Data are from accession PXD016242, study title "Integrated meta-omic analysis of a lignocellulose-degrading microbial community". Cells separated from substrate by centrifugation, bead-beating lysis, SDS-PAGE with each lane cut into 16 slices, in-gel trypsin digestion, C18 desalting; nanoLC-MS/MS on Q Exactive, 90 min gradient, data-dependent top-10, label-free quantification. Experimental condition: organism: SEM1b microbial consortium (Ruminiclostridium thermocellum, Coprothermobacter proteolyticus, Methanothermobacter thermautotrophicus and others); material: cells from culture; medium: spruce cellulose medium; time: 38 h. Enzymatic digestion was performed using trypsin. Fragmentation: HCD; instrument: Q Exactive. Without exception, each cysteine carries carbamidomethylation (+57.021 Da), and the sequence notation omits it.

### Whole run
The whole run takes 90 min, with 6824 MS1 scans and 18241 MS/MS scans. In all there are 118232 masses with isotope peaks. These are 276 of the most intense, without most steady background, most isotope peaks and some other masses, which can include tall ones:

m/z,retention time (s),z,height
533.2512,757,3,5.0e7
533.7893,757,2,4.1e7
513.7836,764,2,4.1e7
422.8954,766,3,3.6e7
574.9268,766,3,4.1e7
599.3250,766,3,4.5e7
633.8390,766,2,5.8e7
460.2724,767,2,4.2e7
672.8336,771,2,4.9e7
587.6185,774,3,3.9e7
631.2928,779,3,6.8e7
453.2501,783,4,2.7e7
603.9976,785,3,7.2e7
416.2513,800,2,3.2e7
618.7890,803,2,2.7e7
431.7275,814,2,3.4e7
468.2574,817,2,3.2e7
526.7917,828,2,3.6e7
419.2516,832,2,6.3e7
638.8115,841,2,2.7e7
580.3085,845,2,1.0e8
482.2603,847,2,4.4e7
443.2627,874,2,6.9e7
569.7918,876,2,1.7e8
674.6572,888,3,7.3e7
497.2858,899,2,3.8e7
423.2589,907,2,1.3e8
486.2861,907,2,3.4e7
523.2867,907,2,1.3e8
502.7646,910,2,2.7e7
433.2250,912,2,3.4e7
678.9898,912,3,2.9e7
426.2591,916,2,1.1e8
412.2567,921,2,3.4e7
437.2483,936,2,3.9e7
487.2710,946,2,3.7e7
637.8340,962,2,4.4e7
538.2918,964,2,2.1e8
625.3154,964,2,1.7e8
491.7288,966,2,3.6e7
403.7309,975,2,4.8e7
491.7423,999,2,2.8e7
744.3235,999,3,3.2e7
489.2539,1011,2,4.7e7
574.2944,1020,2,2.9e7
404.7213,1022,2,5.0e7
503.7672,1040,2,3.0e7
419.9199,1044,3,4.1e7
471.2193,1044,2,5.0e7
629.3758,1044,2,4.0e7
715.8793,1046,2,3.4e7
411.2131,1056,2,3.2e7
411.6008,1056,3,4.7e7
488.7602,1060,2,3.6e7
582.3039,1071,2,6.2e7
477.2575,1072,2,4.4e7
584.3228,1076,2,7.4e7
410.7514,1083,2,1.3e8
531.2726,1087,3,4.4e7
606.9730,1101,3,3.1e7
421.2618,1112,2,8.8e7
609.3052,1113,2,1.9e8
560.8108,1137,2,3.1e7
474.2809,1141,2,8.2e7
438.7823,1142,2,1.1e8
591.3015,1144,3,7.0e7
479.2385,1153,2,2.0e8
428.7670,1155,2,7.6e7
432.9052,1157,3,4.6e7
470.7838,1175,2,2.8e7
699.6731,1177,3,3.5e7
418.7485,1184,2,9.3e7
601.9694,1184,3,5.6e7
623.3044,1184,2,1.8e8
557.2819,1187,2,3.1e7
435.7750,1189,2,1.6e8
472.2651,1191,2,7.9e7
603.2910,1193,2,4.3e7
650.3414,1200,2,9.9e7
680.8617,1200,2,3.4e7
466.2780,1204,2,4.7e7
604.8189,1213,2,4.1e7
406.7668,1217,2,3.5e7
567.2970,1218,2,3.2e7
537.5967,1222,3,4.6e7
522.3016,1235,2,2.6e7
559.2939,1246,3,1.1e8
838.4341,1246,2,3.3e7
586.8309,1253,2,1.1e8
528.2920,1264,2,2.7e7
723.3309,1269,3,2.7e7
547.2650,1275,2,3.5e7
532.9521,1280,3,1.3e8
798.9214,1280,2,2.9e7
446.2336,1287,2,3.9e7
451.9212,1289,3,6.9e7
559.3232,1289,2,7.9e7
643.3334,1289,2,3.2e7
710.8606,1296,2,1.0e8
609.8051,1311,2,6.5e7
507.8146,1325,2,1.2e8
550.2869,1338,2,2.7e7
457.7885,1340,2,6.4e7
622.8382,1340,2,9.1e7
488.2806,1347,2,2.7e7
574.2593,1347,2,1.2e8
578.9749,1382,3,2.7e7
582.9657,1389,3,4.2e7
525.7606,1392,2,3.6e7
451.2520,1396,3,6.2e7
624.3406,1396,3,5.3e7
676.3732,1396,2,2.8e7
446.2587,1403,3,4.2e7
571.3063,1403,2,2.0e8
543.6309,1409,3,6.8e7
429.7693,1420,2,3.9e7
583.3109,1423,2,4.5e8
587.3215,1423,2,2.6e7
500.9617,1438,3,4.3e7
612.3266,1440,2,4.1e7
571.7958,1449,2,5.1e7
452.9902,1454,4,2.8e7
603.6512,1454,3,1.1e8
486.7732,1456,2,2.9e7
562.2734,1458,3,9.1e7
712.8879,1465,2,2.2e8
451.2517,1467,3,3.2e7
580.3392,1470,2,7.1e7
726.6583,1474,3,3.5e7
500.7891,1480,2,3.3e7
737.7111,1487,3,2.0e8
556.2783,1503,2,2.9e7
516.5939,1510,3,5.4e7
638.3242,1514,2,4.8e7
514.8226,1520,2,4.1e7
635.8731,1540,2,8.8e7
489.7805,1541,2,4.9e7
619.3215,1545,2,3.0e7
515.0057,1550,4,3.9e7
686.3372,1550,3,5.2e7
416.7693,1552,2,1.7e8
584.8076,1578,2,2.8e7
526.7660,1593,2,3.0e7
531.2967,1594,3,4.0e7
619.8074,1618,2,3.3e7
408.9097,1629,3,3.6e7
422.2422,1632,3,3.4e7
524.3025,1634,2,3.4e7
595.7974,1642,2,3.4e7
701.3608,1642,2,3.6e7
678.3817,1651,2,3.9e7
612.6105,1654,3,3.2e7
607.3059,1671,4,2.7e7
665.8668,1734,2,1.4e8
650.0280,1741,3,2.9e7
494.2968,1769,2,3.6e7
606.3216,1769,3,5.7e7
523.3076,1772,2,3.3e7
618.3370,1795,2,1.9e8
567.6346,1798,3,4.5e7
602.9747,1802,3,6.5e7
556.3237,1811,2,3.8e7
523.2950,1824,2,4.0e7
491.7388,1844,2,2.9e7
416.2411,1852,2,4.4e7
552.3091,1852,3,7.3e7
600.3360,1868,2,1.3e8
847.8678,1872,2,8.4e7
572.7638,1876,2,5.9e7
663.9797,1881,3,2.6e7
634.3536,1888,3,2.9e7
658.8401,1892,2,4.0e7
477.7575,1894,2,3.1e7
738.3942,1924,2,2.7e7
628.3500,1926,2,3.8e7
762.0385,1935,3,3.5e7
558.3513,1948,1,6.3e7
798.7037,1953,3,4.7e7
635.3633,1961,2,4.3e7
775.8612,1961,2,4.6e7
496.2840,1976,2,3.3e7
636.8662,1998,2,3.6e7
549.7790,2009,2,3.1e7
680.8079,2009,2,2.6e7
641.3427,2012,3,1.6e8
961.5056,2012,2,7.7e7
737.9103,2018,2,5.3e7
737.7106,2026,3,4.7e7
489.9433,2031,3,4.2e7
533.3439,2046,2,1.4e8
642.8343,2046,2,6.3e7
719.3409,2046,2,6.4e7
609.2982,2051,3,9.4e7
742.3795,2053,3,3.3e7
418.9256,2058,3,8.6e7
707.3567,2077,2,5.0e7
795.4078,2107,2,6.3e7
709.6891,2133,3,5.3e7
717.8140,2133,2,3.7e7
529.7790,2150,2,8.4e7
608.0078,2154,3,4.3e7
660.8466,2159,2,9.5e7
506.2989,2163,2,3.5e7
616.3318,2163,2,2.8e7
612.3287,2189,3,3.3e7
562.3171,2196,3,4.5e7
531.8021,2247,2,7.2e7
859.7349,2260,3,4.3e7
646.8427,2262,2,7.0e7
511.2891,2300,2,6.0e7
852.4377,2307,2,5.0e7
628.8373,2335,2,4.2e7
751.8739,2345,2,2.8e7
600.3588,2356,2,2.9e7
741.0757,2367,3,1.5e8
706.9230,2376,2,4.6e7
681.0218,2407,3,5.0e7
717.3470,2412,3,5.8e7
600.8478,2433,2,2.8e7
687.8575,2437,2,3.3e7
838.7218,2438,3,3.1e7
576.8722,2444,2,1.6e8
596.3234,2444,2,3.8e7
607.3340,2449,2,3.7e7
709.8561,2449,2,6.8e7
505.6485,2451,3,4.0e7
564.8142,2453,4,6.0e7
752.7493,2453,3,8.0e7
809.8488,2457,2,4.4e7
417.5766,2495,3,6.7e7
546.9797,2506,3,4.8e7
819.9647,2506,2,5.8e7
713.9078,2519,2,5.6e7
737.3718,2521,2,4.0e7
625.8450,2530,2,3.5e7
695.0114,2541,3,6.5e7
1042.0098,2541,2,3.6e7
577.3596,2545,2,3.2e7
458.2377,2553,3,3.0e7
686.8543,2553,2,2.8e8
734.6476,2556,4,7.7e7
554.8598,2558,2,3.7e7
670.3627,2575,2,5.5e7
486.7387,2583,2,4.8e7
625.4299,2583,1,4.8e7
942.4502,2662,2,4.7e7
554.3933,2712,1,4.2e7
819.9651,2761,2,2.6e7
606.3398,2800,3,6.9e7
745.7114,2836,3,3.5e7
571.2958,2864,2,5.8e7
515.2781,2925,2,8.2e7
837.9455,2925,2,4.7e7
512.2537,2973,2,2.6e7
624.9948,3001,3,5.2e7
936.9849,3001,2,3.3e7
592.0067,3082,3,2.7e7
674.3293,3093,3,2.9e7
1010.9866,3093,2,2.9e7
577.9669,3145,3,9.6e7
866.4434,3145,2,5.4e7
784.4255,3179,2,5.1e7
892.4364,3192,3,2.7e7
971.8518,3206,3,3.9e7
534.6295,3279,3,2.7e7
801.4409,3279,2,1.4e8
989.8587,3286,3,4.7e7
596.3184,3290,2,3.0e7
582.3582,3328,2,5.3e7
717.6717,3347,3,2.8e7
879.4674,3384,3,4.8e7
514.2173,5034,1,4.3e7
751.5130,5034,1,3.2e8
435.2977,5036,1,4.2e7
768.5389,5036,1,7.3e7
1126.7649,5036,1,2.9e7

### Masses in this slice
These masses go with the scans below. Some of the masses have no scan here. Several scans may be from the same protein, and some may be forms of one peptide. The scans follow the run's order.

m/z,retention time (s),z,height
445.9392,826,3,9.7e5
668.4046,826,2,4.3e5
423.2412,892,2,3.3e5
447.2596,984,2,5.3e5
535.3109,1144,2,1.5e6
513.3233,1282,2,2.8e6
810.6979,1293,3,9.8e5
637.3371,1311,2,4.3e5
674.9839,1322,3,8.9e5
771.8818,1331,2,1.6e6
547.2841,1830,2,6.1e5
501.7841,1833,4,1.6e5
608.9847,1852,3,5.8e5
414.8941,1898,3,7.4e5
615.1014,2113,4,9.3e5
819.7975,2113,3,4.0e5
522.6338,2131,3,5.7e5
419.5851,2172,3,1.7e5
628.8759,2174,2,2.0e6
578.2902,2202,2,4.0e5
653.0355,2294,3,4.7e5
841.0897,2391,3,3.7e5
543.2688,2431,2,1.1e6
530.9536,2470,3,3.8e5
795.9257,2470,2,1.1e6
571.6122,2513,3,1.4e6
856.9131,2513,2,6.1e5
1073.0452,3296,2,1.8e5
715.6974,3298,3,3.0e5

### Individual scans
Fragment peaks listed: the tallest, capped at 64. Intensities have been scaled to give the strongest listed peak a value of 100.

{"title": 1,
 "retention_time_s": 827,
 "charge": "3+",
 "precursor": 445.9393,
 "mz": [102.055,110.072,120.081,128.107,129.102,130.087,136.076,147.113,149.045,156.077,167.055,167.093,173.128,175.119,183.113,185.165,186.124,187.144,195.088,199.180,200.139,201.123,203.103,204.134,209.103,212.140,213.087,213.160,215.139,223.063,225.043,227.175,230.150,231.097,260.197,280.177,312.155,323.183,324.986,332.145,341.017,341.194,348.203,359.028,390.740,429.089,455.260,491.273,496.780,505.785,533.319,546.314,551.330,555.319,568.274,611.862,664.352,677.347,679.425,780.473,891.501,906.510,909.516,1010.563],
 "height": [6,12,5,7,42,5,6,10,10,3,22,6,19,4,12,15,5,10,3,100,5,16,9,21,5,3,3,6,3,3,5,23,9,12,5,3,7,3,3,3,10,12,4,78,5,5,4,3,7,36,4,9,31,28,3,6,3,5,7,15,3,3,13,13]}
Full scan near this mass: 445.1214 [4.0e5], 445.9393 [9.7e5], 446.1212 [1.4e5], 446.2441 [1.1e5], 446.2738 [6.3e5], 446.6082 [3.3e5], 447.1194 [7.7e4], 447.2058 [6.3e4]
Candidate: LIVTETKPLHGK
P(correct): 99%
Source protein: UDP-N-acetylglucosamine 1-carboxyvinyltransferase (murA, A3DIN6, Acetivibrio thermocellus)
Marked peaks: E immonium (102.055); H immonium (110.072); y1-18 (129.102); y1-17 (130.087); y1 (147.113); int HG-28 (167.093); int VT-28 (173.128); int VT-18 (183.113); int IV-28 (185.165); y2-18 (186.124); int HG (195.088); a2 (199.180); int VT (201.123); int TE-28 (203.103); y2 (204.134); int TK-18 (212.140); int TE-18 (213.087); int IV (213.160); b2 (227.175); int TK (230.150); int TE (231.097); y3-18 (323.183); int TET (332.145); y3 (341.194); int PLH (348.203); y7^2+ (390.740); y8^2+ (455.260); y9-18^2+ (496.780); y9^2+ (505.785); y10-18^2+ (546.314); y5 (551.330); y10^2+ (555.319); y11^2+ (611.862); y6 (679.425); y7 (780.473); y8-18 (891.501); y8 (909.516); y9 (1010.563)

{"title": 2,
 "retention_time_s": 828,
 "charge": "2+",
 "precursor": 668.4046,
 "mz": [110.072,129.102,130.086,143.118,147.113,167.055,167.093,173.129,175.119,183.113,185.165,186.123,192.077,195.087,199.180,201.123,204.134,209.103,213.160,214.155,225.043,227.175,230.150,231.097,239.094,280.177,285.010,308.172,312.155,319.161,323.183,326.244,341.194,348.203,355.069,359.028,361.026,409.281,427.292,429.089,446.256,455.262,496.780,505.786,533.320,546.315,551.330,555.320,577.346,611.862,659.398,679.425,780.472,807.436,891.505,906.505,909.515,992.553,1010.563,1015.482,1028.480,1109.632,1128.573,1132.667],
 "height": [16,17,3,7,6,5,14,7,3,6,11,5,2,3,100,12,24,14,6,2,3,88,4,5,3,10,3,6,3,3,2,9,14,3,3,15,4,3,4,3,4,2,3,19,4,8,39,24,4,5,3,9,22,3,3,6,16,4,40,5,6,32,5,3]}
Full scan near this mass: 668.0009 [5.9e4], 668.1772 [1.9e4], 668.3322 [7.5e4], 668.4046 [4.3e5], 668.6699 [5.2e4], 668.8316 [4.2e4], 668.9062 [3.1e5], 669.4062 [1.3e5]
The same neutral mass as scan 1, in a different charge state and at about the same time. Recurring here: that scan's y6, y7, y8, y8^2+, y9, y9^2+, y10^2+ and y11^2+.
Candidate: LIVTETKPLHGK
P(correct): 99%
Source protein: UDP-N-acetylglucosamine 1-carboxyvinyltransferase (murA, A3DIN6, Acetivibrio thermocellus)
Marked peaks: H immonium (110.072); y1-18 (129.102); y1-17 (130.086); y1 (147.113); int HG-28 (167.093); int VT-28 (173.129); int VT-18 (183.113); int IV-28 (185.165); y2-18 (186.123); int HG (195.087); a2 (199.180); int VT (201.123); y2 (204.134); int IV (213.160); b2 (227.175); int TK (230.150); int TE (231.097); int LHG (308.172); y3-18 (323.183); b3 (326.244); y3 (341.194); int PLH (348.203); b4-18 (409.281); b4 (427.292); y8-18^2+ (446.256); y8^2+ (455.262); y9-18^2+ (496.780); y9^2+ (505.786); y10-18^2+ (546.315); y5 (551.330); y10^2+ (555.320); y11^2+ (611.862); prec-18^2+ (659.398); y6 (679.425); y7 (780.472); y8-18 (891.505); y8 (909.515); y9-18 (992.553); y9 (1010.563); y10 (1109.632); b10 (1132.667)

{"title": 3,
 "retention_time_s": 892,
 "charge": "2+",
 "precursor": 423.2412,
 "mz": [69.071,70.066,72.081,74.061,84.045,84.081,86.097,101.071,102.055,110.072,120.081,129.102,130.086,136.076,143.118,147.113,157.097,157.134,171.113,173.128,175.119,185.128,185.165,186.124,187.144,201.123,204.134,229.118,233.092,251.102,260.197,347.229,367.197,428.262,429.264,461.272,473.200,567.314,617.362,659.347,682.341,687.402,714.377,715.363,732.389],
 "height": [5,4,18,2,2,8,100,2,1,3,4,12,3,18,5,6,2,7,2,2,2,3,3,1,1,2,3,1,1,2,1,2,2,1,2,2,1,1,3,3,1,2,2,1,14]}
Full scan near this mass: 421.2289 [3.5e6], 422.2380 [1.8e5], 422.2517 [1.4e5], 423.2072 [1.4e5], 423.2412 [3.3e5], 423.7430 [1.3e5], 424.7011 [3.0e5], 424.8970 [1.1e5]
Candidate: IN(deam)GVNSLK
P(correct): 99%
Source protein: UDP-N-acetylglucosamine 1-carboxyvinyltransferase (murA, A3DIN6, Acetivibrio thermocellus)
Marked peaks: V immonium (72.081); K-17 immonium (84.081); L/I immonium (86.097); y1-18 (129.102); y1-17 (130.086); y1 (147.113); int GV (157.097); a2 (201.123); b2 (229.118); y2 (260.197); y3 (347.229); b4-18 (367.197); y4 (461.272); y6 (617.362); b7-17 (682.341); y7-18 (714.377); y7-17 (715.363); y7 (732.389)

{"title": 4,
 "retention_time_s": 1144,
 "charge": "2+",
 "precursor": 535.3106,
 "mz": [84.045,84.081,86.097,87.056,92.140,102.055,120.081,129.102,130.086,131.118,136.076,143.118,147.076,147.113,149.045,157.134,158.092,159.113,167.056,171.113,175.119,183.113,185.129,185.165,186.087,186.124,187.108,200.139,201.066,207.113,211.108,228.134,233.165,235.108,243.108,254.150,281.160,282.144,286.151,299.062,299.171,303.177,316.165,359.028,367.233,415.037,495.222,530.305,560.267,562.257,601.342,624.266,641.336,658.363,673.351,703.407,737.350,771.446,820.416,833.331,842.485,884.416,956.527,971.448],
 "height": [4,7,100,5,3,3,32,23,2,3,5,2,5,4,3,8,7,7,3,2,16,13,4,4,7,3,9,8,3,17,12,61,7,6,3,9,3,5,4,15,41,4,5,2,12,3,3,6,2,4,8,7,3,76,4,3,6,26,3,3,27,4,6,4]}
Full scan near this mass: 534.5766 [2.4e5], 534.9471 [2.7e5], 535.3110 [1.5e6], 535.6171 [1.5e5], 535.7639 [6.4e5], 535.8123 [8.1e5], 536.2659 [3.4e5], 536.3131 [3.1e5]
Candidate: LNALGANIQR
P(correct): 99%
Source protein: UDP-N-acetylglucosamine 1-carboxyvinyltransferase (murA, A3DIN6, Acetivibrio thermocellus)
Marked peaks: Q-17 immonium (84.045); L/I immonium (86.097); N immonium (87.056); int LG-28 (143.118); int AL-28 (157.134); y1-17 (158.092); int LG (171.113); y1 (175.119); int AL (185.129); int NA (186.087); a2 (200.139); b2-17 (211.108); b2 (228.134); int GAN (243.108); b3-18 (281.160); b3-17 (282.144); y2-17 (286.151); b3 (299.171); y2 (303.177); y4 (530.305); y5 (601.342); y6-17 (641.336); y6 (658.363); y7 (771.446); y8 (842.485); y9 (956.527)

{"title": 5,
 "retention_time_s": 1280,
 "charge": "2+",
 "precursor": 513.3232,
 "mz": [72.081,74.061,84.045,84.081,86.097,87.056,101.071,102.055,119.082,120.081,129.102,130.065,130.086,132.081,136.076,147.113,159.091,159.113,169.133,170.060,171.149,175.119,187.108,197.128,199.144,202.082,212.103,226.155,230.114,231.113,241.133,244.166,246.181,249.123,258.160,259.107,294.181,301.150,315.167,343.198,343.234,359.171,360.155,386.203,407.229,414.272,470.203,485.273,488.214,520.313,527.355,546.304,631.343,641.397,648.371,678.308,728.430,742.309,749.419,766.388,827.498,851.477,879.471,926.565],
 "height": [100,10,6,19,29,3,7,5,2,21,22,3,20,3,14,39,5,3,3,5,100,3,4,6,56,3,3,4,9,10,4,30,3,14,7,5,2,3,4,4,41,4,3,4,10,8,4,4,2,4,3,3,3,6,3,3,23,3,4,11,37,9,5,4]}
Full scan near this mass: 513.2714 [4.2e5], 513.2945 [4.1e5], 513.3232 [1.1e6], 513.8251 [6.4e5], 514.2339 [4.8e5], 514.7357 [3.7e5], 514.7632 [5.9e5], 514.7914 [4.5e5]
Candidate: VVVSNLAPVK
P(correct): 99%
Source protein: PTS-dependent dihydroxyacetone kinase,dihydroxyacetone-binding subunit DhaK (dhaK, F4LS04, Tepidanaerobacter acetatoxydans)
Marked peaks: V immonium (72.081); K-17 immonium (84.081); L/I immonium (86.097); N immonium (87.056); y1-18 (129.102); y1-17 (130.086); y1 (147.113); int VS-28 (159.113); int PV-28 (169.133); a2 (171.149); int VS (187.108); int PV (197.128); b2 (199.144); int SN (202.082); y2 (246.181); int VSN (301.150); int SNL (315.167); y3 (343.234); int SNLA (386.203); y4 (414.272); y5 (527.355); y6 (641.397); y7 (728.430); y8 (827.498); y9 (926.565)

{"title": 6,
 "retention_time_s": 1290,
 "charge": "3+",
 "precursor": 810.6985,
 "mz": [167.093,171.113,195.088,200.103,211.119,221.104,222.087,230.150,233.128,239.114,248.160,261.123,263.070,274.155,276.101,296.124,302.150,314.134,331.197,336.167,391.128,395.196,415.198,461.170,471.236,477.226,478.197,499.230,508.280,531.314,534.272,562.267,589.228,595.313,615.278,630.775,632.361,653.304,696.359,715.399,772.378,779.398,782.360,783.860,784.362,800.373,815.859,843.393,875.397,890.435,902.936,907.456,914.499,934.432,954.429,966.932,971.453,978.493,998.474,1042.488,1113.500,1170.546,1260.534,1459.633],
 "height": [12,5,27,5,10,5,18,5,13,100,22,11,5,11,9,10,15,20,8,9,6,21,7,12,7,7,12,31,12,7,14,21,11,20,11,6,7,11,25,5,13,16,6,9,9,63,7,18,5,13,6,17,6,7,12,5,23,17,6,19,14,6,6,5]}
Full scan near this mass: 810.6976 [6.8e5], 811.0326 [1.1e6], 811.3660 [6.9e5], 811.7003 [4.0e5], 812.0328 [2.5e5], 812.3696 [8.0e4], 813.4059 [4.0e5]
Candidate: THPYPGFPTDM(ox)QAQMTSLM(diox)TK
P(correct): 55%
Other possibilities: THPYPGFPTDM(ox)QAQM(diox)TSLMTK (confidence 30%)
Source protein: UDP-N-acetylglucosamine 1-carboxyvinyltransferase (murA, A3DIN6, Acetivibrio thermocellus)
Marked peaks, taking the likeliest candidate: int QA (200.103); a2 (211.119); b2-18 (221.104); y2-18 (230.150); int PY-28 (233.128); b2 (239.114); y2 (248.160); int PY (261.123); int DM(ox) (263.070); int M(ox)Q (276.101); int PTD-18 (296.124); int PGF (302.150); int PTD (314.134); b3 (336.167); int DM(ox)Q (391.128); int PYPG (415.198); int PTDM(ox) (461.170); a4 (471.236); y8-18^2+ (477.226); b4 (499.230); int PYPGF (562.267); int PTDM(ox)Q (589.228); int PGFPTD (615.278); b11^2+ (630.775); b6 (653.304); a7 (772.378); b7-18 (782.360); y14-64^2+ (783.860); y14-64^2+ iso1 (784.362); b7 (800.373); y14^2+ (815.859); y7 (843.393); y8-17 (954.429); y8 (971.453); b9 (998.474); y9 (1042.488); b10 (1113.500); y10 (1170.546); b11 (1260.534); b13 (1459.633)

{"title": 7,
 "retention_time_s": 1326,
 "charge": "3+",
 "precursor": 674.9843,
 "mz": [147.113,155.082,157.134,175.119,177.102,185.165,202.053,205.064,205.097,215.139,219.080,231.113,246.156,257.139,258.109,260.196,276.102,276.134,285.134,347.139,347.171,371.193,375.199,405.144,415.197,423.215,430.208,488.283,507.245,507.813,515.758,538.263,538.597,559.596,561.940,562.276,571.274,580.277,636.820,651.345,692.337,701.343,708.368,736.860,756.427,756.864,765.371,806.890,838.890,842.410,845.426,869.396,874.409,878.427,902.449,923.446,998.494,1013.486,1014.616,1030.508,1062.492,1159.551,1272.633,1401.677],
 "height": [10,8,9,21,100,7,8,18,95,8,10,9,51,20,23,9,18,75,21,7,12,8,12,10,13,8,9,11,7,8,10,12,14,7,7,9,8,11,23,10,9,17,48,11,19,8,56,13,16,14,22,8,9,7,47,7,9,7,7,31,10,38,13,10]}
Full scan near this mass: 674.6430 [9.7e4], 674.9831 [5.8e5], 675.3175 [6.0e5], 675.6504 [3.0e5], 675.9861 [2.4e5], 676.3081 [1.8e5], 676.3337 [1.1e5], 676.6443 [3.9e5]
Candidate: GFAAM(ox)GAEIEQGHGYIEAR
P(correct): 99%
Source protein: UDP-N-acetylglucosamine 1-carboxyvinyltransferase (murA, A3DIN6, Acetivibrio thermocellus)
Marked peaks: y1 (175.119); a2 (177.102); int M(ox)G (205.064); b2 (205.097); int AM(ox) (219.080); y2 (246.156); int EQ (258.109); int AM(ox)G (276.102); b3 (276.134); int AAM(ox)G (347.139); b4 (347.171); int IEQ (371.193); y3 (375.199); int M(ox)GAE (405.144); y7^2+ (423.215); b5-64 (430.208); y4 (488.283); y9-17^2+ (507.245); y9^2+ (515.758); y10-18^2+ (571.274); y10^2+ (580.277); y11^2+ (636.820); y5 (651.345); y12-18^2+ (692.337); y12^2+ (701.343); y6 (708.368); y13^2+ (736.860); y14-17^2+ (756.864); y14^2+ (765.371); y15-64^2+ (806.890); y15^2+ (838.890); y16-64^2+ (842.410); y7 (845.426); y16^2+ (874.409); y8 (902.449); y9-17 (1013.486); y9 (1030.508); y10 (1159.551); y11 (1272.633); y12 (1401.677)

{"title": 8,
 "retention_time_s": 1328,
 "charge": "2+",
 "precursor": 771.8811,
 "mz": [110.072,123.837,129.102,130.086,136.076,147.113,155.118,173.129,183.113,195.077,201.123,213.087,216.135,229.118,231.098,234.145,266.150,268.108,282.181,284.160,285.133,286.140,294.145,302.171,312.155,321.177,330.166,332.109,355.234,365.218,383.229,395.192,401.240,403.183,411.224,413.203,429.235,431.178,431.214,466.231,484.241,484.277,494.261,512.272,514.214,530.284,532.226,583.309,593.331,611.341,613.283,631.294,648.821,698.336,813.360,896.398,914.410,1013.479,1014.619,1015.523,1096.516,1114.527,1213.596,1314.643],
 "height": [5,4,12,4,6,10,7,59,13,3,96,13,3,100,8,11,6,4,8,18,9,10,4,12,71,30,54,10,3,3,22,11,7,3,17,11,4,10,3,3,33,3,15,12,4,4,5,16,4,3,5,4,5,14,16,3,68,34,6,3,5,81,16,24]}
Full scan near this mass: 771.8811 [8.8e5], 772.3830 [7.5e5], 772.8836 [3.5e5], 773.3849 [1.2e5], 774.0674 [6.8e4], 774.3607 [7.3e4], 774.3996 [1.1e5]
Candidate: VETVTVTDDVYSSK
P(correct): 99%
Source protein: PTS-dependent dihydroxyacetone kinase,dihydroxyacetone-binding subunit DhaK (dhaK, F4LS04, Tepidanaerobacter acetatoxydans)
Marked peaks: y1-18 (129.102); y1-17 (130.086); Y immonium (136.076); y1 (147.113); a2 (201.123); int ET-18 (213.087); y2-18 (216.135); b2 (229.118); int ET (231.098); y2 (234.145); a3 (302.171); b3-18 (312.155); y3 (321.177); b3 (330.166); int TDD (332.109); a4 (401.240); b4-18 (411.224); b4 (429.235); int VTDD (431.178); int ETVT (431.214); y4-18 (466.231); y4 (484.241); b5-18 (512.272); b5 (530.284); y5 (583.309); b6-18 (611.341); y12-18^2+ (648.821); y6 (698.336); y7 (813.360); y8-18 (896.398); y8 (914.410); y9 (1013.479); y10-18 (1096.516); y10 (1114.527); y11 (1213.596); y12 (1314.643)

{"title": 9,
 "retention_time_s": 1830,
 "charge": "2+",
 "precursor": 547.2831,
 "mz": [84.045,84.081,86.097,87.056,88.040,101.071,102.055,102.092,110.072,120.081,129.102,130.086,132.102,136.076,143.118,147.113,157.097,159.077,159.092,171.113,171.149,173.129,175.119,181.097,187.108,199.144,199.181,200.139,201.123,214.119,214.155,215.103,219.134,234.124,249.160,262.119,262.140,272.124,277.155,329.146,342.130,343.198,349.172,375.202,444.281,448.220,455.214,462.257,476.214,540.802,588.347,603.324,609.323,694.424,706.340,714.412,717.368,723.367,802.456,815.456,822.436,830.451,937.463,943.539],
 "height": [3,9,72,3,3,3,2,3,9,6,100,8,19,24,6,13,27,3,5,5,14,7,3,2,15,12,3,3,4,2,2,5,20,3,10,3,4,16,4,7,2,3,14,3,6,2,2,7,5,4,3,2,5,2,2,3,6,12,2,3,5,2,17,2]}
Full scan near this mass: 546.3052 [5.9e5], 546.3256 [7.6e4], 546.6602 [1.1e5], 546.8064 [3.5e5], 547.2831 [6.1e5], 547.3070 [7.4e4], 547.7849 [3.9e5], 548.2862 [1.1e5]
Candidate: GVDVNFLSDK
P(correct): 99%
Source protein: UDP-N-acetylglucosamine 1-carboxyvinyltransferase (murA, A3DIN6, Acetivibrio thermocellus)
Marked peaks: K-17 immonium (84.081); L/I immonium (86.097); N immonium (87.056); D immonium (88.040); F immonium (120.081); a2 (129.102); y1-17 (130.086); y1 (147.113); b2 (157.097); int LS-28 (173.129); int VD-28 (187.108); int LS (201.123); int VN (214.119); int VD (215.103); int NF-28 (234.124); int NF (262.119); y2 (262.140); b3 (272.124); int DVN (329.146); y3 (349.172); int NFL (375.202); y4 (462.257); int DVNF (476.214); y5 (609.323); y6-17 (706.340); y6 (723.367); y7 (822.436); y8 (937.463)

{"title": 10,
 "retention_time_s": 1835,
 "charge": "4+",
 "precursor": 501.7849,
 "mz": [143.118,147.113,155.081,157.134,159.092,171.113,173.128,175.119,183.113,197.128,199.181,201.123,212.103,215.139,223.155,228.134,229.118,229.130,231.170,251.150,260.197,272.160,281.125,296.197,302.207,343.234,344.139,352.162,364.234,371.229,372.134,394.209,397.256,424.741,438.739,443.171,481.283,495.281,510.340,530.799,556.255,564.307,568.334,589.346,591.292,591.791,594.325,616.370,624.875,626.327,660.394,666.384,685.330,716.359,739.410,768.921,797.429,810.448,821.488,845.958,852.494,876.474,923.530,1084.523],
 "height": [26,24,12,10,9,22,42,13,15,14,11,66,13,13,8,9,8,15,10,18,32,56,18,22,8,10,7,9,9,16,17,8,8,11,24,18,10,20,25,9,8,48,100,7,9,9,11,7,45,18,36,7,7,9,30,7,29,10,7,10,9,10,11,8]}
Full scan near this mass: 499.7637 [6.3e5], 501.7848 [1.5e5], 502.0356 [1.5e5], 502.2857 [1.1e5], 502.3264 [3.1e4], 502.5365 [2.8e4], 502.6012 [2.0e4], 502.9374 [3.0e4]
Candidate: ISLPGGCAIGTRPVDLHLK
P(correct): 99%
Source protein: UDP-N-acetylglucosamine 1-carboxyvinyltransferase (murA, A3DIN6, Acetivibrio thermocellus)
Marked peaks: int IG-28 (143.118); y1 (147.113); int PG (155.081); int IG (171.113); a2 (173.128); b2-18 (183.113); int PV (197.128); b2 (201.123); int PGG (212.103); int LH-28 (223.155); int DL (229.118); int LH (251.150); y2 (260.197); int IGT (272.160); b3-18 (296.197); int LHL (364.234); int PGGC (372.134); y3 (397.256); int PGGCA (443.171); y4 (510.340); int PGGCAI (556.255); y16^3+ (564.307); y10^2+ (568.334); y11^2+ (624.875); y12^2+ (660.394); b7 (685.330); y14^2+ (768.921); y15^2+ (797.429); y7 (821.488); y16^2+ (845.958)

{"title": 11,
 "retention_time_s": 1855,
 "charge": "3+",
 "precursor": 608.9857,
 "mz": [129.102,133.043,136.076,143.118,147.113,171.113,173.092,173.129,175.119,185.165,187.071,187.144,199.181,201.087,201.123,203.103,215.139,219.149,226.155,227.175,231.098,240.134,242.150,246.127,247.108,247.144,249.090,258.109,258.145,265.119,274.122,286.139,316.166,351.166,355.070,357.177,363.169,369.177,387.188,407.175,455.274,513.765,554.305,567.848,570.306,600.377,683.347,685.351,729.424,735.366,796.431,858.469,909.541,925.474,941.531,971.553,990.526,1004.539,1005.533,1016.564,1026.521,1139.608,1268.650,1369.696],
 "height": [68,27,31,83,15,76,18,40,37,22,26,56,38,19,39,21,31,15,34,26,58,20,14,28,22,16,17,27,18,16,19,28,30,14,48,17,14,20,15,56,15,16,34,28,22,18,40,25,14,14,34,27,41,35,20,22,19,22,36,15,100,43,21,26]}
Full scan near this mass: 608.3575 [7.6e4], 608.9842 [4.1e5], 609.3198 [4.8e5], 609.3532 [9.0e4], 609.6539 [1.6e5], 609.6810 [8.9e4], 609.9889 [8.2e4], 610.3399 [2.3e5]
Candidate: VAEGVTEITEIEHIER
P(correct): 99%
Source protein: UDP-N-acetylglucosamine 1-carboxyvinyltransferase (murA, A3DIN6, Acetivibrio thermocellus)
Marked peaks: a2 (143.118); b2 (171.113); y1 (175.119); int GVT-18 (240.134); int AEG (258.109); int GVT (258.145); int EGV (286.139); b4 (357.177); int EGVT (387.188); y8^2+ (513.765); y4 (554.305); y9^2+ (570.306); y5 (683.347); y11^2+ (685.351); y6 (796.431); y7 (925.474); y8 (1026.521); y9 (1139.608); y10 (1268.650); y11 (1369.696)

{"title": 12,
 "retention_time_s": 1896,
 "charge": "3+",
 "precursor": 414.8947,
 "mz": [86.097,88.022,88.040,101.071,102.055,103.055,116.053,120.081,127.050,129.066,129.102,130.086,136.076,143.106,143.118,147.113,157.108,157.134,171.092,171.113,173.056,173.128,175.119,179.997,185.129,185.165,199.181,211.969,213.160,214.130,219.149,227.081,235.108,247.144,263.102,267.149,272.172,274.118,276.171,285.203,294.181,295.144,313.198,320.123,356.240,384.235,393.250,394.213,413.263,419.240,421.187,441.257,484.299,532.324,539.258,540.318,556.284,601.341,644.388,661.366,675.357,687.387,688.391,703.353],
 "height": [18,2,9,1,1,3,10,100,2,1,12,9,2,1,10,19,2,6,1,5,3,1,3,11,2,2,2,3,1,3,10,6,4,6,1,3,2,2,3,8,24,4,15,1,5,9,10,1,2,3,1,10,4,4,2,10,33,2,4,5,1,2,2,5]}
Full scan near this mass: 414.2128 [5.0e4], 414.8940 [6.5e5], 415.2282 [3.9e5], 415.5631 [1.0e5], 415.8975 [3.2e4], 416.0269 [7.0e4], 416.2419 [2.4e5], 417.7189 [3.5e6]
Candidate: RGVAGDFFVFK
P(correct): 99%
Source protein: PTS-dependent dihydroxyacetone kinase,dihydroxyacetone-binding subunit DhaK (dhaK, F4LS04, Tepidanaerobacter acetatoxydans)
Marked peaks: D immonium (88.040); int AG-28 (101.071); F immonium (120.081); int AG (129.066); y1-18 (129.102); y1-17 (130.086); int VA-28 (143.118); y1 (147.113); int VA (171.113); int GD (173.056); b2 (214.130); int FV-28 (219.149); int DF-28 (235.108); int FV (247.144); int DF (263.102); int FF-28 (267.149); y2-18 (276.171); a3 (285.203); y2 (294.181); int FF (295.144); b3 (313.198); int GDF (320.123); a4 (356.240); b4 (384.235); y3 (393.250); int FFV (394.213); a5 (413.263); b5 (441.257); b6-17 (539.258); y4 (540.318); b6 (556.284); a7 (675.357); y5 (687.387); b7 (703.353)

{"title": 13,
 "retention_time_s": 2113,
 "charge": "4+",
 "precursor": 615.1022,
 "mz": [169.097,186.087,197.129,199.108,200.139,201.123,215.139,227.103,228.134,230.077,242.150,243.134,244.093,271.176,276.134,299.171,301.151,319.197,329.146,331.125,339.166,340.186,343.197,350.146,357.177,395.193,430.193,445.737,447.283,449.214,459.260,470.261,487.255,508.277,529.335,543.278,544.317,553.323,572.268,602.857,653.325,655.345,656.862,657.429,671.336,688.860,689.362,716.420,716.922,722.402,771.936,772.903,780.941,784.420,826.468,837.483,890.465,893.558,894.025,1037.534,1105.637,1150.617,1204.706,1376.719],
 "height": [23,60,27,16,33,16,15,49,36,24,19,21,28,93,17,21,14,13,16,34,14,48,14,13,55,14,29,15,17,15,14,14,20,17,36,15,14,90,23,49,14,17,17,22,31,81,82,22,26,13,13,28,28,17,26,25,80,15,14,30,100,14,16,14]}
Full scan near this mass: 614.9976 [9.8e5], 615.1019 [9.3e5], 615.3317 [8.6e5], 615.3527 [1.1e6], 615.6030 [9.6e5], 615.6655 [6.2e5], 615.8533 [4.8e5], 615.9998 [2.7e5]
Candidate: AAVTGGDVIIENIVPDHVKPITAK
P(correct): 99%
Source protein: UDP-N-acetylglucosamine 1-carboxyvinyltransferase (murA, A3DIN6, Acetivibrio thermocellus)
Marked peaks: y2-18 (200.139); y2-17 (201.123); int GGD (230.077); b3 (242.150); y3 (319.197); int GGDV (329.146); int TGGD (331.125); int IEN-18 (339.166); b4 (343.197); int PDH (350.146); int IEN (357.177); y8^2+ (447.283); int VPDH (449.214); int IIEN (470.261); y5 (529.335); y10-18^2+ (544.317); y10^2+ (553.323); b7 (572.268); y11^2+ (602.857); b8-18 (653.325); y6 (657.429); b8 (671.336); y13^2+ (716.420); y13^2+ iso1 (716.922); y14-18^2+ (771.936); y14^2+ (780.941); b9 (784.420); y15^2+ (837.483); y8 (893.558); y16^2+ (894.025); y10 (1105.637); y11 (1204.706)

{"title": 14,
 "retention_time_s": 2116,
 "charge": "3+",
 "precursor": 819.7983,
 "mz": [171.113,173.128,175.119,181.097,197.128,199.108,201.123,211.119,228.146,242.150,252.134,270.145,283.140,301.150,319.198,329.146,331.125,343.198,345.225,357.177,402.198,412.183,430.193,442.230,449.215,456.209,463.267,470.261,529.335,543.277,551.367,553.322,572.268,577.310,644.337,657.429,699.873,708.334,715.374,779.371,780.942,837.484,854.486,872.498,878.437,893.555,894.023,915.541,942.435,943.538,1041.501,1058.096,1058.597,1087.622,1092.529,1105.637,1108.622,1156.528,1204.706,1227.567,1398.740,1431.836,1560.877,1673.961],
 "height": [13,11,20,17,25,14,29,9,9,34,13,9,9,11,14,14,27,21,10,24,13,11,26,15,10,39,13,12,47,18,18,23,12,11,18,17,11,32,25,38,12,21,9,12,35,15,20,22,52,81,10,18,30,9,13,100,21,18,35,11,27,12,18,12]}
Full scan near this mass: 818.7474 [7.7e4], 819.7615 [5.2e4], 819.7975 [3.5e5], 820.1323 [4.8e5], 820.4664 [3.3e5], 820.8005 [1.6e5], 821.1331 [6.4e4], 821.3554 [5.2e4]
The same neutral mass as scan 13, at another charge and at about the same time. Recurring here: that scan's y6, y8, y10, y10^2+, y11, y14^2+, y15^2+ and y16^2+.
Candidate: AAVTGGDVIIENIVPDHVKPITAK
P(correct): 99%
Source protein: UDP-N-acetylglucosamine 1-carboxyvinyltransferase (murA, A3DIN6, Acetivibrio thermocellus)
Marked peaks: y2-17 (201.123); b3 (242.150); y3 (319.198); int GGDV (329.146); int TGGD (331.125); b4 (343.198); int IEN (357.177); int VPDH (449.215); int IIEN (470.261); y5 (529.335); y10^2+ (553.322); b7 (572.268); int PDHVK (577.310); y6 (657.429); y14^2+ (780.942); y15^2+ (837.484); y8 (893.555); y16^2+ (894.023); y20^2+ (1058.096); y20^2+ iso1 (1058.597); y10-18 (1087.622); y10 (1105.637); y21^2+ (1108.622); y11 (1204.706); y13 (1431.836); y14 (1560.877); y15 (1673.961)

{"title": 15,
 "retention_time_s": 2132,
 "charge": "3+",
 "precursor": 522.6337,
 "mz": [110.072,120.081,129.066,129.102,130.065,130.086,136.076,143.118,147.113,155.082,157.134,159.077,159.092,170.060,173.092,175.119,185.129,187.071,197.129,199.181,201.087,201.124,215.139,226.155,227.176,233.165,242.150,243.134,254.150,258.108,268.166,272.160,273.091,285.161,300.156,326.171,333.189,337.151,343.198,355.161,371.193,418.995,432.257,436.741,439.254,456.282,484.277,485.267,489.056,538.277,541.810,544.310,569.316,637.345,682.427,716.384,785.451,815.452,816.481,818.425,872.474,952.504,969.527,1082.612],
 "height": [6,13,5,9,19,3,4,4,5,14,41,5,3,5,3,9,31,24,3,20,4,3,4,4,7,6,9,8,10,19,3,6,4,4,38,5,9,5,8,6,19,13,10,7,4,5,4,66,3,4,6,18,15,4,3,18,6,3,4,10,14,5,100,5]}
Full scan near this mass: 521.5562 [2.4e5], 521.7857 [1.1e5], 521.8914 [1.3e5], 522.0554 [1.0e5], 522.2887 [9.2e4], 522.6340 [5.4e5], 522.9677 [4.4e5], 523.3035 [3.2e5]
Candidate: IAGELLPGVFHVSAR
P(correct): 99%
Source protein: Pyruvate:ferredoxin oxidoreductase (nifJ1, L7VLU8, Thermoclostridium stercorarium)
Marked peaks: H immonium (110.072); F immonium (120.081); int AG (129.066); int PG (155.082); a2 (157.134); int SA (159.077); y1 (175.119); b2 (185.129); int GE (187.071); int LL-28 (199.181); int EL-28 (215.139); int LL (227.176); b3 (242.150); int EL (243.134); int PGV (254.150); int AGE (258.108); int LPG (268.166); y5^2+ (285.161); int GEL (300.156); y3 (333.189); a4 (343.198); b4 (371.193); y4 (432.257); y8^2+ (436.741); a5 (456.282); b5 (484.277); y9^2+ (485.267); int PGVFH (538.277); y10^2+ (541.810); y5 (569.316); int PGVFHV (637.345); y6 (716.384); y7 (815.452); y8 (872.474); y9-17 (952.504); y9 (969.527); y10 (1082.612)

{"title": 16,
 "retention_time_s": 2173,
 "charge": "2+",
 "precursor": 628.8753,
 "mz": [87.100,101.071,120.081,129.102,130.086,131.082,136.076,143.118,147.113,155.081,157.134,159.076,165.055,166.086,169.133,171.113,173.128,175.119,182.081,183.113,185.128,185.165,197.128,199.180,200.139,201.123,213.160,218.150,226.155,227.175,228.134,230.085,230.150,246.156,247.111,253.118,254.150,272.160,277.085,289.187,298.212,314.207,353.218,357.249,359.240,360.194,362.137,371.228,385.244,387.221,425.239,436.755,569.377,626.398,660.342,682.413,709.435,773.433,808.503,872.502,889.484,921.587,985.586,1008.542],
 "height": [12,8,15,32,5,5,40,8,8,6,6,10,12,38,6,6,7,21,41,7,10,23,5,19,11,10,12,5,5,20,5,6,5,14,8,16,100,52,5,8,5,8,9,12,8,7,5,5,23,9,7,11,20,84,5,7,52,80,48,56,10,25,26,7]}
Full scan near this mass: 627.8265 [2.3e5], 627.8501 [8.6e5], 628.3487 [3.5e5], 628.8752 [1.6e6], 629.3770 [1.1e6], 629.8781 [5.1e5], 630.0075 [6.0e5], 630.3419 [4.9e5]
Candidate: ASILVM(ox)GPLLAR
P(correct): 99%
Source protein: UDP-N-acetylglucosamine 1-carboxyvinyltransferase (murA, A3DIN6, Acetivibrio thermocellus)
Marked peaks: a2 (131.082); int GP (155.081); int LA-28 (157.134); b2 (159.076); int SI-28 (173.128); y1 (175.119); int SI-18 (183.113); int LA (185.128); int LV-28 (185.165); int IL-28 (199.180); int SI (201.123); int LV (213.160); int IL (227.175); y2 (246.156); int VM(ox) (247.111); b3-18 (254.150); b3 (272.160); int LLA (298.212); int SIL (314.207); a4 (357.249); y3 (359.240); int LVM(ox) (360.194); b4 (385.244); y7^2+ (387.221); y8^2+ (436.755); y5 (569.377); y6 (626.398); y7-64 (709.435); y7 (773.433); y8-64 (808.503); y8 (872.502); y9-64 (921.587); y9 (985.586)

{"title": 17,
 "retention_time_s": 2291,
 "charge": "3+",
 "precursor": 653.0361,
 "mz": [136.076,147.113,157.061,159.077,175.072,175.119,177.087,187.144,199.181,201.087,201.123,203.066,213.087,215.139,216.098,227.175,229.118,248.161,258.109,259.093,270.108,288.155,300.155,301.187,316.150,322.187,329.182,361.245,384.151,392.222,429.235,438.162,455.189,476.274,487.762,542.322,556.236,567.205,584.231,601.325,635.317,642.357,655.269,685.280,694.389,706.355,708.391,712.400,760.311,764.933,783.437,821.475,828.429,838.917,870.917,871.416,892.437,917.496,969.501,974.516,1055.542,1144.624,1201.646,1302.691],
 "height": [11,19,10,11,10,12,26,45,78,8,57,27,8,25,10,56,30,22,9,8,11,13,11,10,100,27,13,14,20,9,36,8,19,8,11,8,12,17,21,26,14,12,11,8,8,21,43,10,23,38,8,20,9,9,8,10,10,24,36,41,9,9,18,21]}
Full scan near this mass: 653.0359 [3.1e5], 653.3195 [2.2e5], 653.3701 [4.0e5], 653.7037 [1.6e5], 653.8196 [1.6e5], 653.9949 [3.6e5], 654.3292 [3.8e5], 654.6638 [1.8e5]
Candidate: SDIIILTGGLGPTKDDLTK
P(correct): 99%
Source protein: Putative competence-damage inducible protein (cinA, F4LUA5, Tepidanaerobacter acetatoxydans)
Marked peaks: y1 (147.113); a2 (175.072); b2 (203.066); int TGG (216.098); y2 (248.161); a3 (288.155); b3 (316.150); int LTGG (329.182); y3 (361.245); b4 (429.235); y4 (476.274); y9^2+ (487.762); b5 (542.322); y12^2+ (601.325); y14^2+ (708.391); y15^2+ (764.933); y16^2+ (821.475); y8 (917.496); y9 (974.516); y11 (1144.624); y12 (1201.646); y13 (1302.691)

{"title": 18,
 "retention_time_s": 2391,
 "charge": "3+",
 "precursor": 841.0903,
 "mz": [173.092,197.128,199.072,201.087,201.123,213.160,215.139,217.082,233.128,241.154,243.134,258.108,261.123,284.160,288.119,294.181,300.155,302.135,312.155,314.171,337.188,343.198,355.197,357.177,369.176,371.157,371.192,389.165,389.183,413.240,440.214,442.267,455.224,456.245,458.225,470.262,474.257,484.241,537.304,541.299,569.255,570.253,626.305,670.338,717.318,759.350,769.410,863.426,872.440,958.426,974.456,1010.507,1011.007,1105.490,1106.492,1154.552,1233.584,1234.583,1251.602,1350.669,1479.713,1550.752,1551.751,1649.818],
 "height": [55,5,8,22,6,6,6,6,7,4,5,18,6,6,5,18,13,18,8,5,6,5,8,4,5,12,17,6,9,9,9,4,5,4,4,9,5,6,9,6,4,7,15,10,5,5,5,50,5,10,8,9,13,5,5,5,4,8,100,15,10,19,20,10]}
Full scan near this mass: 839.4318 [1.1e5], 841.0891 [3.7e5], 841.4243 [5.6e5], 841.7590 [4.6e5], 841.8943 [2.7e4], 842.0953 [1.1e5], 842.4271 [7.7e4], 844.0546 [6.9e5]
Candidate: not identified

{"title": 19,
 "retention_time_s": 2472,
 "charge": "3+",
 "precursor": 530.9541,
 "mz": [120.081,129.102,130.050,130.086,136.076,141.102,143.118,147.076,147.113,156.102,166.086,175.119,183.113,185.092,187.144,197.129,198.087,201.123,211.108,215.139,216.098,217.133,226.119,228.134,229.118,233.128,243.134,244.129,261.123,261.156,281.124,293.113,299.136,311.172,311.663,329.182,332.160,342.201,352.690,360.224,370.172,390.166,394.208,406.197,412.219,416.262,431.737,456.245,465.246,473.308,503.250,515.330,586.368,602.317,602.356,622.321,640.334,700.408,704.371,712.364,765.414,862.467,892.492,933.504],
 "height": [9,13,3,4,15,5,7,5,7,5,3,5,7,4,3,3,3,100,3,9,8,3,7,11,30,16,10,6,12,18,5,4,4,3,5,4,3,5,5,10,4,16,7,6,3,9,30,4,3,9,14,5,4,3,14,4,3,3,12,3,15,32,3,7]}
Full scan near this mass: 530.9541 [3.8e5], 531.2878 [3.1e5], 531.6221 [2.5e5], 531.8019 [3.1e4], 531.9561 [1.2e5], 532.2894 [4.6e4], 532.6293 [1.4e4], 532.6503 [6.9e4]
Candidate: DILNTTAPYELVNK
P(correct): 99%
Source protein: UDP-N-acetylglucosamine 1-carboxyvinyltransferase (murA, A3DIN6, Acetivibrio thermocellus)
Marked peaks: y1-18 (129.102); y1-17 (130.086); Y immonium (136.076); y1 (147.113); int NT-18 (198.087); a2 (201.123); b2-18 (211.108); int EL-28 (215.139); int NT (216.098); int LN (228.134); b2 (229.118); int PY-28 (233.128); int EL (243.134); y2-17 (244.129); int PY (261.123); y2 (261.156); int YE (293.113); int LNT-18 (311.172); int LNT (329.182); int APY (332.160); b3 (342.201); y3 (360.224); int PYE (390.166); int YEL (406.197); y7^2+ (431.737); b4 (456.245); y4 (473.308); int PYEL (503.250); int PYELV (602.317); y5 (602.356); b6-18 (640.334); y6 (765.414); y7 (862.467); y8 (933.504)

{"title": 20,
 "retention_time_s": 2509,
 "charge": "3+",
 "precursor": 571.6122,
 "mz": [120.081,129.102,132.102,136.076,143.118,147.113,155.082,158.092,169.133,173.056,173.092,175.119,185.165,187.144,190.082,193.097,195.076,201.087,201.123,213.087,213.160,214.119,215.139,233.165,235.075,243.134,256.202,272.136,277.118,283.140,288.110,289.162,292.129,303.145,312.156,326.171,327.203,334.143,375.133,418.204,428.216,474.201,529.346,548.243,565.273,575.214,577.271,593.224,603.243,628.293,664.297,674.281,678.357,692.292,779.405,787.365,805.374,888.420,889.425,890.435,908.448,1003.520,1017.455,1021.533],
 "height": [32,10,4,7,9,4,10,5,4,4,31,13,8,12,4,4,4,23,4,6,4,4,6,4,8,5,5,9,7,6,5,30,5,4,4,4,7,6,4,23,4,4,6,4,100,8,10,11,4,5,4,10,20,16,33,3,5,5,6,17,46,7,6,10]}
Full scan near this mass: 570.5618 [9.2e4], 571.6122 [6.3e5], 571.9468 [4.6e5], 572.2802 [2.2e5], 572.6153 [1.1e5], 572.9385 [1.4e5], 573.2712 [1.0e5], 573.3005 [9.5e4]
Candidate: AEGTSM(ox)VIETIFENR
P(correct): 99%
Source protein: UDP-N-acetylglucosamine 1-carboxyvinyltransferase (murA, A3DIN6, Acetivibrio thermocellus)
Marked peaks: F immonium (120.081); y1-17 (158.092); a2 (173.092); y1 (175.119); int VI-28 (185.165); int TI-28 (187.144); b2 (201.087); int VI (213.160); int TI (215.139); int SM(ox) (235.075); int IE (243.134); y2-17 (272.136); int FE (277.118); y4^2+ (283.140); y2 (289.162); int SM(ox)V (334.143); y3 (418.204); y4-17 (548.243); y4 (565.273); b6-18 (575.214); b6 (593.224); b7-64 (628.293); a7 (664.297); b7-18 (674.281); y5 (678.357); b7 (692.292); y6 (779.405); b8-18 (787.365); b8 (805.374); y7-18 (890.435); y7 (908.448); y8-18 (1003.520); b10-18 (1017.455); y8 (1021.533)

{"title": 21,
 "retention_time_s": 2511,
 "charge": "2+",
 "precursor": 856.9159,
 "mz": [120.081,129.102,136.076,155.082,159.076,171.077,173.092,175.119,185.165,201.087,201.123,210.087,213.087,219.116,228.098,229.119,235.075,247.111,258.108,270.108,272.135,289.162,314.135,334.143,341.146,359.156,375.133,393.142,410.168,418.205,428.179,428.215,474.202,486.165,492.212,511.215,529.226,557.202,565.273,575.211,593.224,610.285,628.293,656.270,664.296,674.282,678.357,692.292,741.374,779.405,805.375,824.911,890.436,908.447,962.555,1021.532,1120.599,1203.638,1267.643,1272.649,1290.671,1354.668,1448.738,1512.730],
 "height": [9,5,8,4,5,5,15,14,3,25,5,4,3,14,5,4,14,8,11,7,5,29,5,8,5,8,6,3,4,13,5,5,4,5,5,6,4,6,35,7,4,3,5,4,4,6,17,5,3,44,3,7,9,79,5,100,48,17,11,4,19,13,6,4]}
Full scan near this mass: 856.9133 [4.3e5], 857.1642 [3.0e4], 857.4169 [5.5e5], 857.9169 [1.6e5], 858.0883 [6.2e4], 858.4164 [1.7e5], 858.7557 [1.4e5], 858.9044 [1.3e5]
The same neutral mass as scan 20, at another charge and at about the same time. Shared peaks include that scan's y1, y2, y3, y4, y5, y6, y7 and y8.
Candidate: AEGTSM(ox)VIETIFENR
P(correct): 99%
Source protein: UDP-N-acetylglucosamine 1-carboxyvinyltransferase (murA, A3DIN6, Acetivibrio thermocellus)
Marked peaks: F immonium (120.081); int GT (159.076); a2 (173.092); y1 (175.119); b2 (201.087); int M(ox)V-28 (219.116); int SM(ox) (235.075); int M(ox)V (247.111); b3 (258.108); y2-17 (272.135); y2 (289.162); int SM(ox)V (334.143); b4-18 (341.146); b4 (359.156); int GTSM(ox) (393.142); y3 (418.205); b5-18 (428.179); b6-64 (529.226); y4 (565.273); b6-18 (575.211); b6 (593.224); b7-64 (628.293); a7 (664.296); b7-18 (674.282); y5 (678.357); b7 (692.292); b8-64 (741.374); y6 (779.405); b8 (805.375); prec-64^2+ (824.911); y7-18 (890.436); y7 (908.447); y8 (1021.532); y9 (1120.599); y10-64 (1203.638); y10 (1267.643); y11-64 (1290.671); y11 (1354.668); y13-64 (1448.738); y13 (1512.730)

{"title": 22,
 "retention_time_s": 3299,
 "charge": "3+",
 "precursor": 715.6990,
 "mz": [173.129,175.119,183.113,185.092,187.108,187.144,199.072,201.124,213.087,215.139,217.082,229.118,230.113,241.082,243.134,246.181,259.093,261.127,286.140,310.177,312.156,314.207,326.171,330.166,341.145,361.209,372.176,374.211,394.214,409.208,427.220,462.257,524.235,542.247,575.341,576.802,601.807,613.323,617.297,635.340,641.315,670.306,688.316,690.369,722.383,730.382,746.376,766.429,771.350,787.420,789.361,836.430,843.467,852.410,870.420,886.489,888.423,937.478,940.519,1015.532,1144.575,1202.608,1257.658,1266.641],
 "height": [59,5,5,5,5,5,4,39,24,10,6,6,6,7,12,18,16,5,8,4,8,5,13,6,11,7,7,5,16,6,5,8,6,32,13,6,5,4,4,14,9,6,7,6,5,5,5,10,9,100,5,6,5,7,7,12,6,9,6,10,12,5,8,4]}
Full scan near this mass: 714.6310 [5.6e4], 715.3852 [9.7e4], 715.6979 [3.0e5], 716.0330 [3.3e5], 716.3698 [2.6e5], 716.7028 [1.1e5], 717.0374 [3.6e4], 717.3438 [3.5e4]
Candidate: SILGDSESVIEEVPDLTDVK
P(correct): 99%
Source protein: UDP-N-acetylglucosamine 1-carboxyvinyltransferase (murA, A3DIN6, Acetivibrio thermocellus)
Marked peaks: a2 (173.129); b2-18 (183.113); int PD-28 (185.092); int SV (187.108); int LT-28 (187.144); int SE-18 (199.072); b2 (201.124); int PD (213.087); int LT (215.139); int SE (217.082); int EV (229.118); int EE-18 (241.082); int IE (243.134); y2 (246.181); int EE (259.093); int LGD (286.140); int VPD (312.156); b3 (314.207); int EVP (326.171); int DLT (330.166); y3 (361.209); int IEE (372.176); y7^2+ (394.214); int PDLT (427.220); y4 (462.257); int PDLTD (542.247); y5 (575.341); int PDLTDV (641.315); y6 (690.369); y13^2+ (722.383); b8-18 (771.350); y7 (787.420); b8 (789.361); b9-18 (870.420); y8 (886.489); y9 (1015.532); y10 (1144.575); y11 (1257.658)

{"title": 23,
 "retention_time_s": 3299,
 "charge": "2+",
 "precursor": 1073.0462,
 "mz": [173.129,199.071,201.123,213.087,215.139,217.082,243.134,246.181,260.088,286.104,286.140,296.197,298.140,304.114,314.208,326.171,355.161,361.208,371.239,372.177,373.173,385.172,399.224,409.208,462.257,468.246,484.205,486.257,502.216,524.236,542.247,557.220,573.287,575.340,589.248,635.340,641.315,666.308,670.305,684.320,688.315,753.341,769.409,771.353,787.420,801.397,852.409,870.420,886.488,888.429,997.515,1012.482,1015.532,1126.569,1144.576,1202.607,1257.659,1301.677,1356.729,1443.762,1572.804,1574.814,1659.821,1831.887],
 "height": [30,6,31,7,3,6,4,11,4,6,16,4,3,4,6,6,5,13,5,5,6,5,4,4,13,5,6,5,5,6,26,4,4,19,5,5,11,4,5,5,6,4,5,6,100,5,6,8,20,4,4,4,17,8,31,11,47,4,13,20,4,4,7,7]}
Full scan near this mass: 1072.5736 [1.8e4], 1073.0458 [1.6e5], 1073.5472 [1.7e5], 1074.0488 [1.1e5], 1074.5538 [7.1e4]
The same neutral mass as scan 22, at another charge and at about the same time. Recurring here: that scan's y3, y4, y5, y7, y8, y9, y10 and y11.
Candidate: SILGDSESVIEEVPDLTDVK
P(correct): 99%
Source protein: UDP-N-acetylglucosamine 1-carboxyvinyltransferase (murA, A3DIN6, Acetivibrio thermocellus)
Marked peaks: a2 (173.129); int SE-18 (199.071); b2 (201.123); int PD (213.087); int LT (215.139); int SE (217.082); int IE (243.134); y2 (246.181); int GDS (260.088); int SES-18 (286.104); int LGD (286.140); b3-18 (296.197); int SES (304.114); b3 (314.208); int EVP (326.171); y3 (361.208); int IEE (372.177); int LGDS (373.173); int ILGD (399.224); y4 (462.257); b5-18 (468.246); b5 (486.257); int PDLTD (542.247); b6 (573.287); y5 (575.340); int PDLTDV (641.315); b7-18 (684.320); y7-18 (769.409); b8-18 (771.353); y7 (787.420); b9-18 (870.420); y8 (886.488); b9 (888.429); y9-18 (997.515); y9 (1015.532); y10-18 (1126.569); y10 (1144.576); y11 (1257.659); y12 (1356.729); y13 (1443.762); y14 (1572.804); y15 (1659.821); y17 (1831.887)

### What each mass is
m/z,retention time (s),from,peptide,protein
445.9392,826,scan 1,LIVTETKPLHGK,murA
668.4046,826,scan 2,LIVTETKPLHGK,murA
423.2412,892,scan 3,IN(deam)GVNSLK,murA
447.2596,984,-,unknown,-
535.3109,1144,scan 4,LNALGANIQR,murA
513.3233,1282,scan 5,VVVSNLAPVK,dhaK
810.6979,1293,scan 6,THPYPGFPTDM(ox)QAQMTSLM(diox)TK (site uncertain),murA
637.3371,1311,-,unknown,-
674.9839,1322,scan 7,GFAAM(ox)GAEIEQGHGYIEAR,murA
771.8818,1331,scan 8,VETVTVTDDVYSSK,dhaK
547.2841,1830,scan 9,GVDVNFLSDK,murA
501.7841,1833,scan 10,ISLPGGCAIGTRPVDLHLK,murA
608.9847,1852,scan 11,VAEGVTEITEIEHIER,murA
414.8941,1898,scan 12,RGVAGDFFVFK,dhaK
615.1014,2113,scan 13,AAVTGGDVIIENIVPDHVKPITAK,murA
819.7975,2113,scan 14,AAVTGGDVIIENIVPDHVKPITAK,murA
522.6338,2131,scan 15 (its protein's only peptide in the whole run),IAGELLPGVFHVSAR,nifJ1 (rests on one peptide)
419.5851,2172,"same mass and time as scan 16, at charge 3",ASILVM(ox)GPLLAR,murA
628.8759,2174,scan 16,ASILVM(ox)GPLLAR,murA
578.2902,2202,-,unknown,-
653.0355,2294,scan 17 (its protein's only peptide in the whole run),SDIIILTGGLGPTKDDLTK,cinA (rests on one peptide)
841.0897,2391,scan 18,unknown,-
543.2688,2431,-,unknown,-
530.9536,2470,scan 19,DILNTTAPYELVNK,murA
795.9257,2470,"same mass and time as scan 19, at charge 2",DILNTTAPYELVNK,murA
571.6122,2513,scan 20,AEGTSM(ox)VIETIFENR,murA
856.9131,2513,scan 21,AEGTSM(ox)VIETIFENR,murA
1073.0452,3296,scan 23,SILGDSESVIEEVPDLTDVK,murA
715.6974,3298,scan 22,SILGDSESVIEEVPDLTDVK,murA

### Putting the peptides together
- Scans 1, 2, 3, 4, 6, 7, 9, 10, 11, 13, 14, 16, 19, 20, 21, 22 and 23: 13 peptides of UDP-N-acetylglucosamine 1-carboxyvinyltransferase (murA, A3DIN6, Acetivibrio thermocellus). These scans cover residues 4-15, 32-51, 61-70, 79-92, 95-106, 112-149, 218-225, 245-268, 298-333, 384-399 and 408-417 of its 422 residues.
- Scans 5, 8 and 12: 3 peptides of PTS-dependent dihydroxyacetone kinase,dihydroxyacetone-binding subunit DhaK (dhaK, F4LS04, Tepidanaerobacter acetatoxydans). These scans cover residues 36-45, 129-142 and 148-158 of its 331 residues.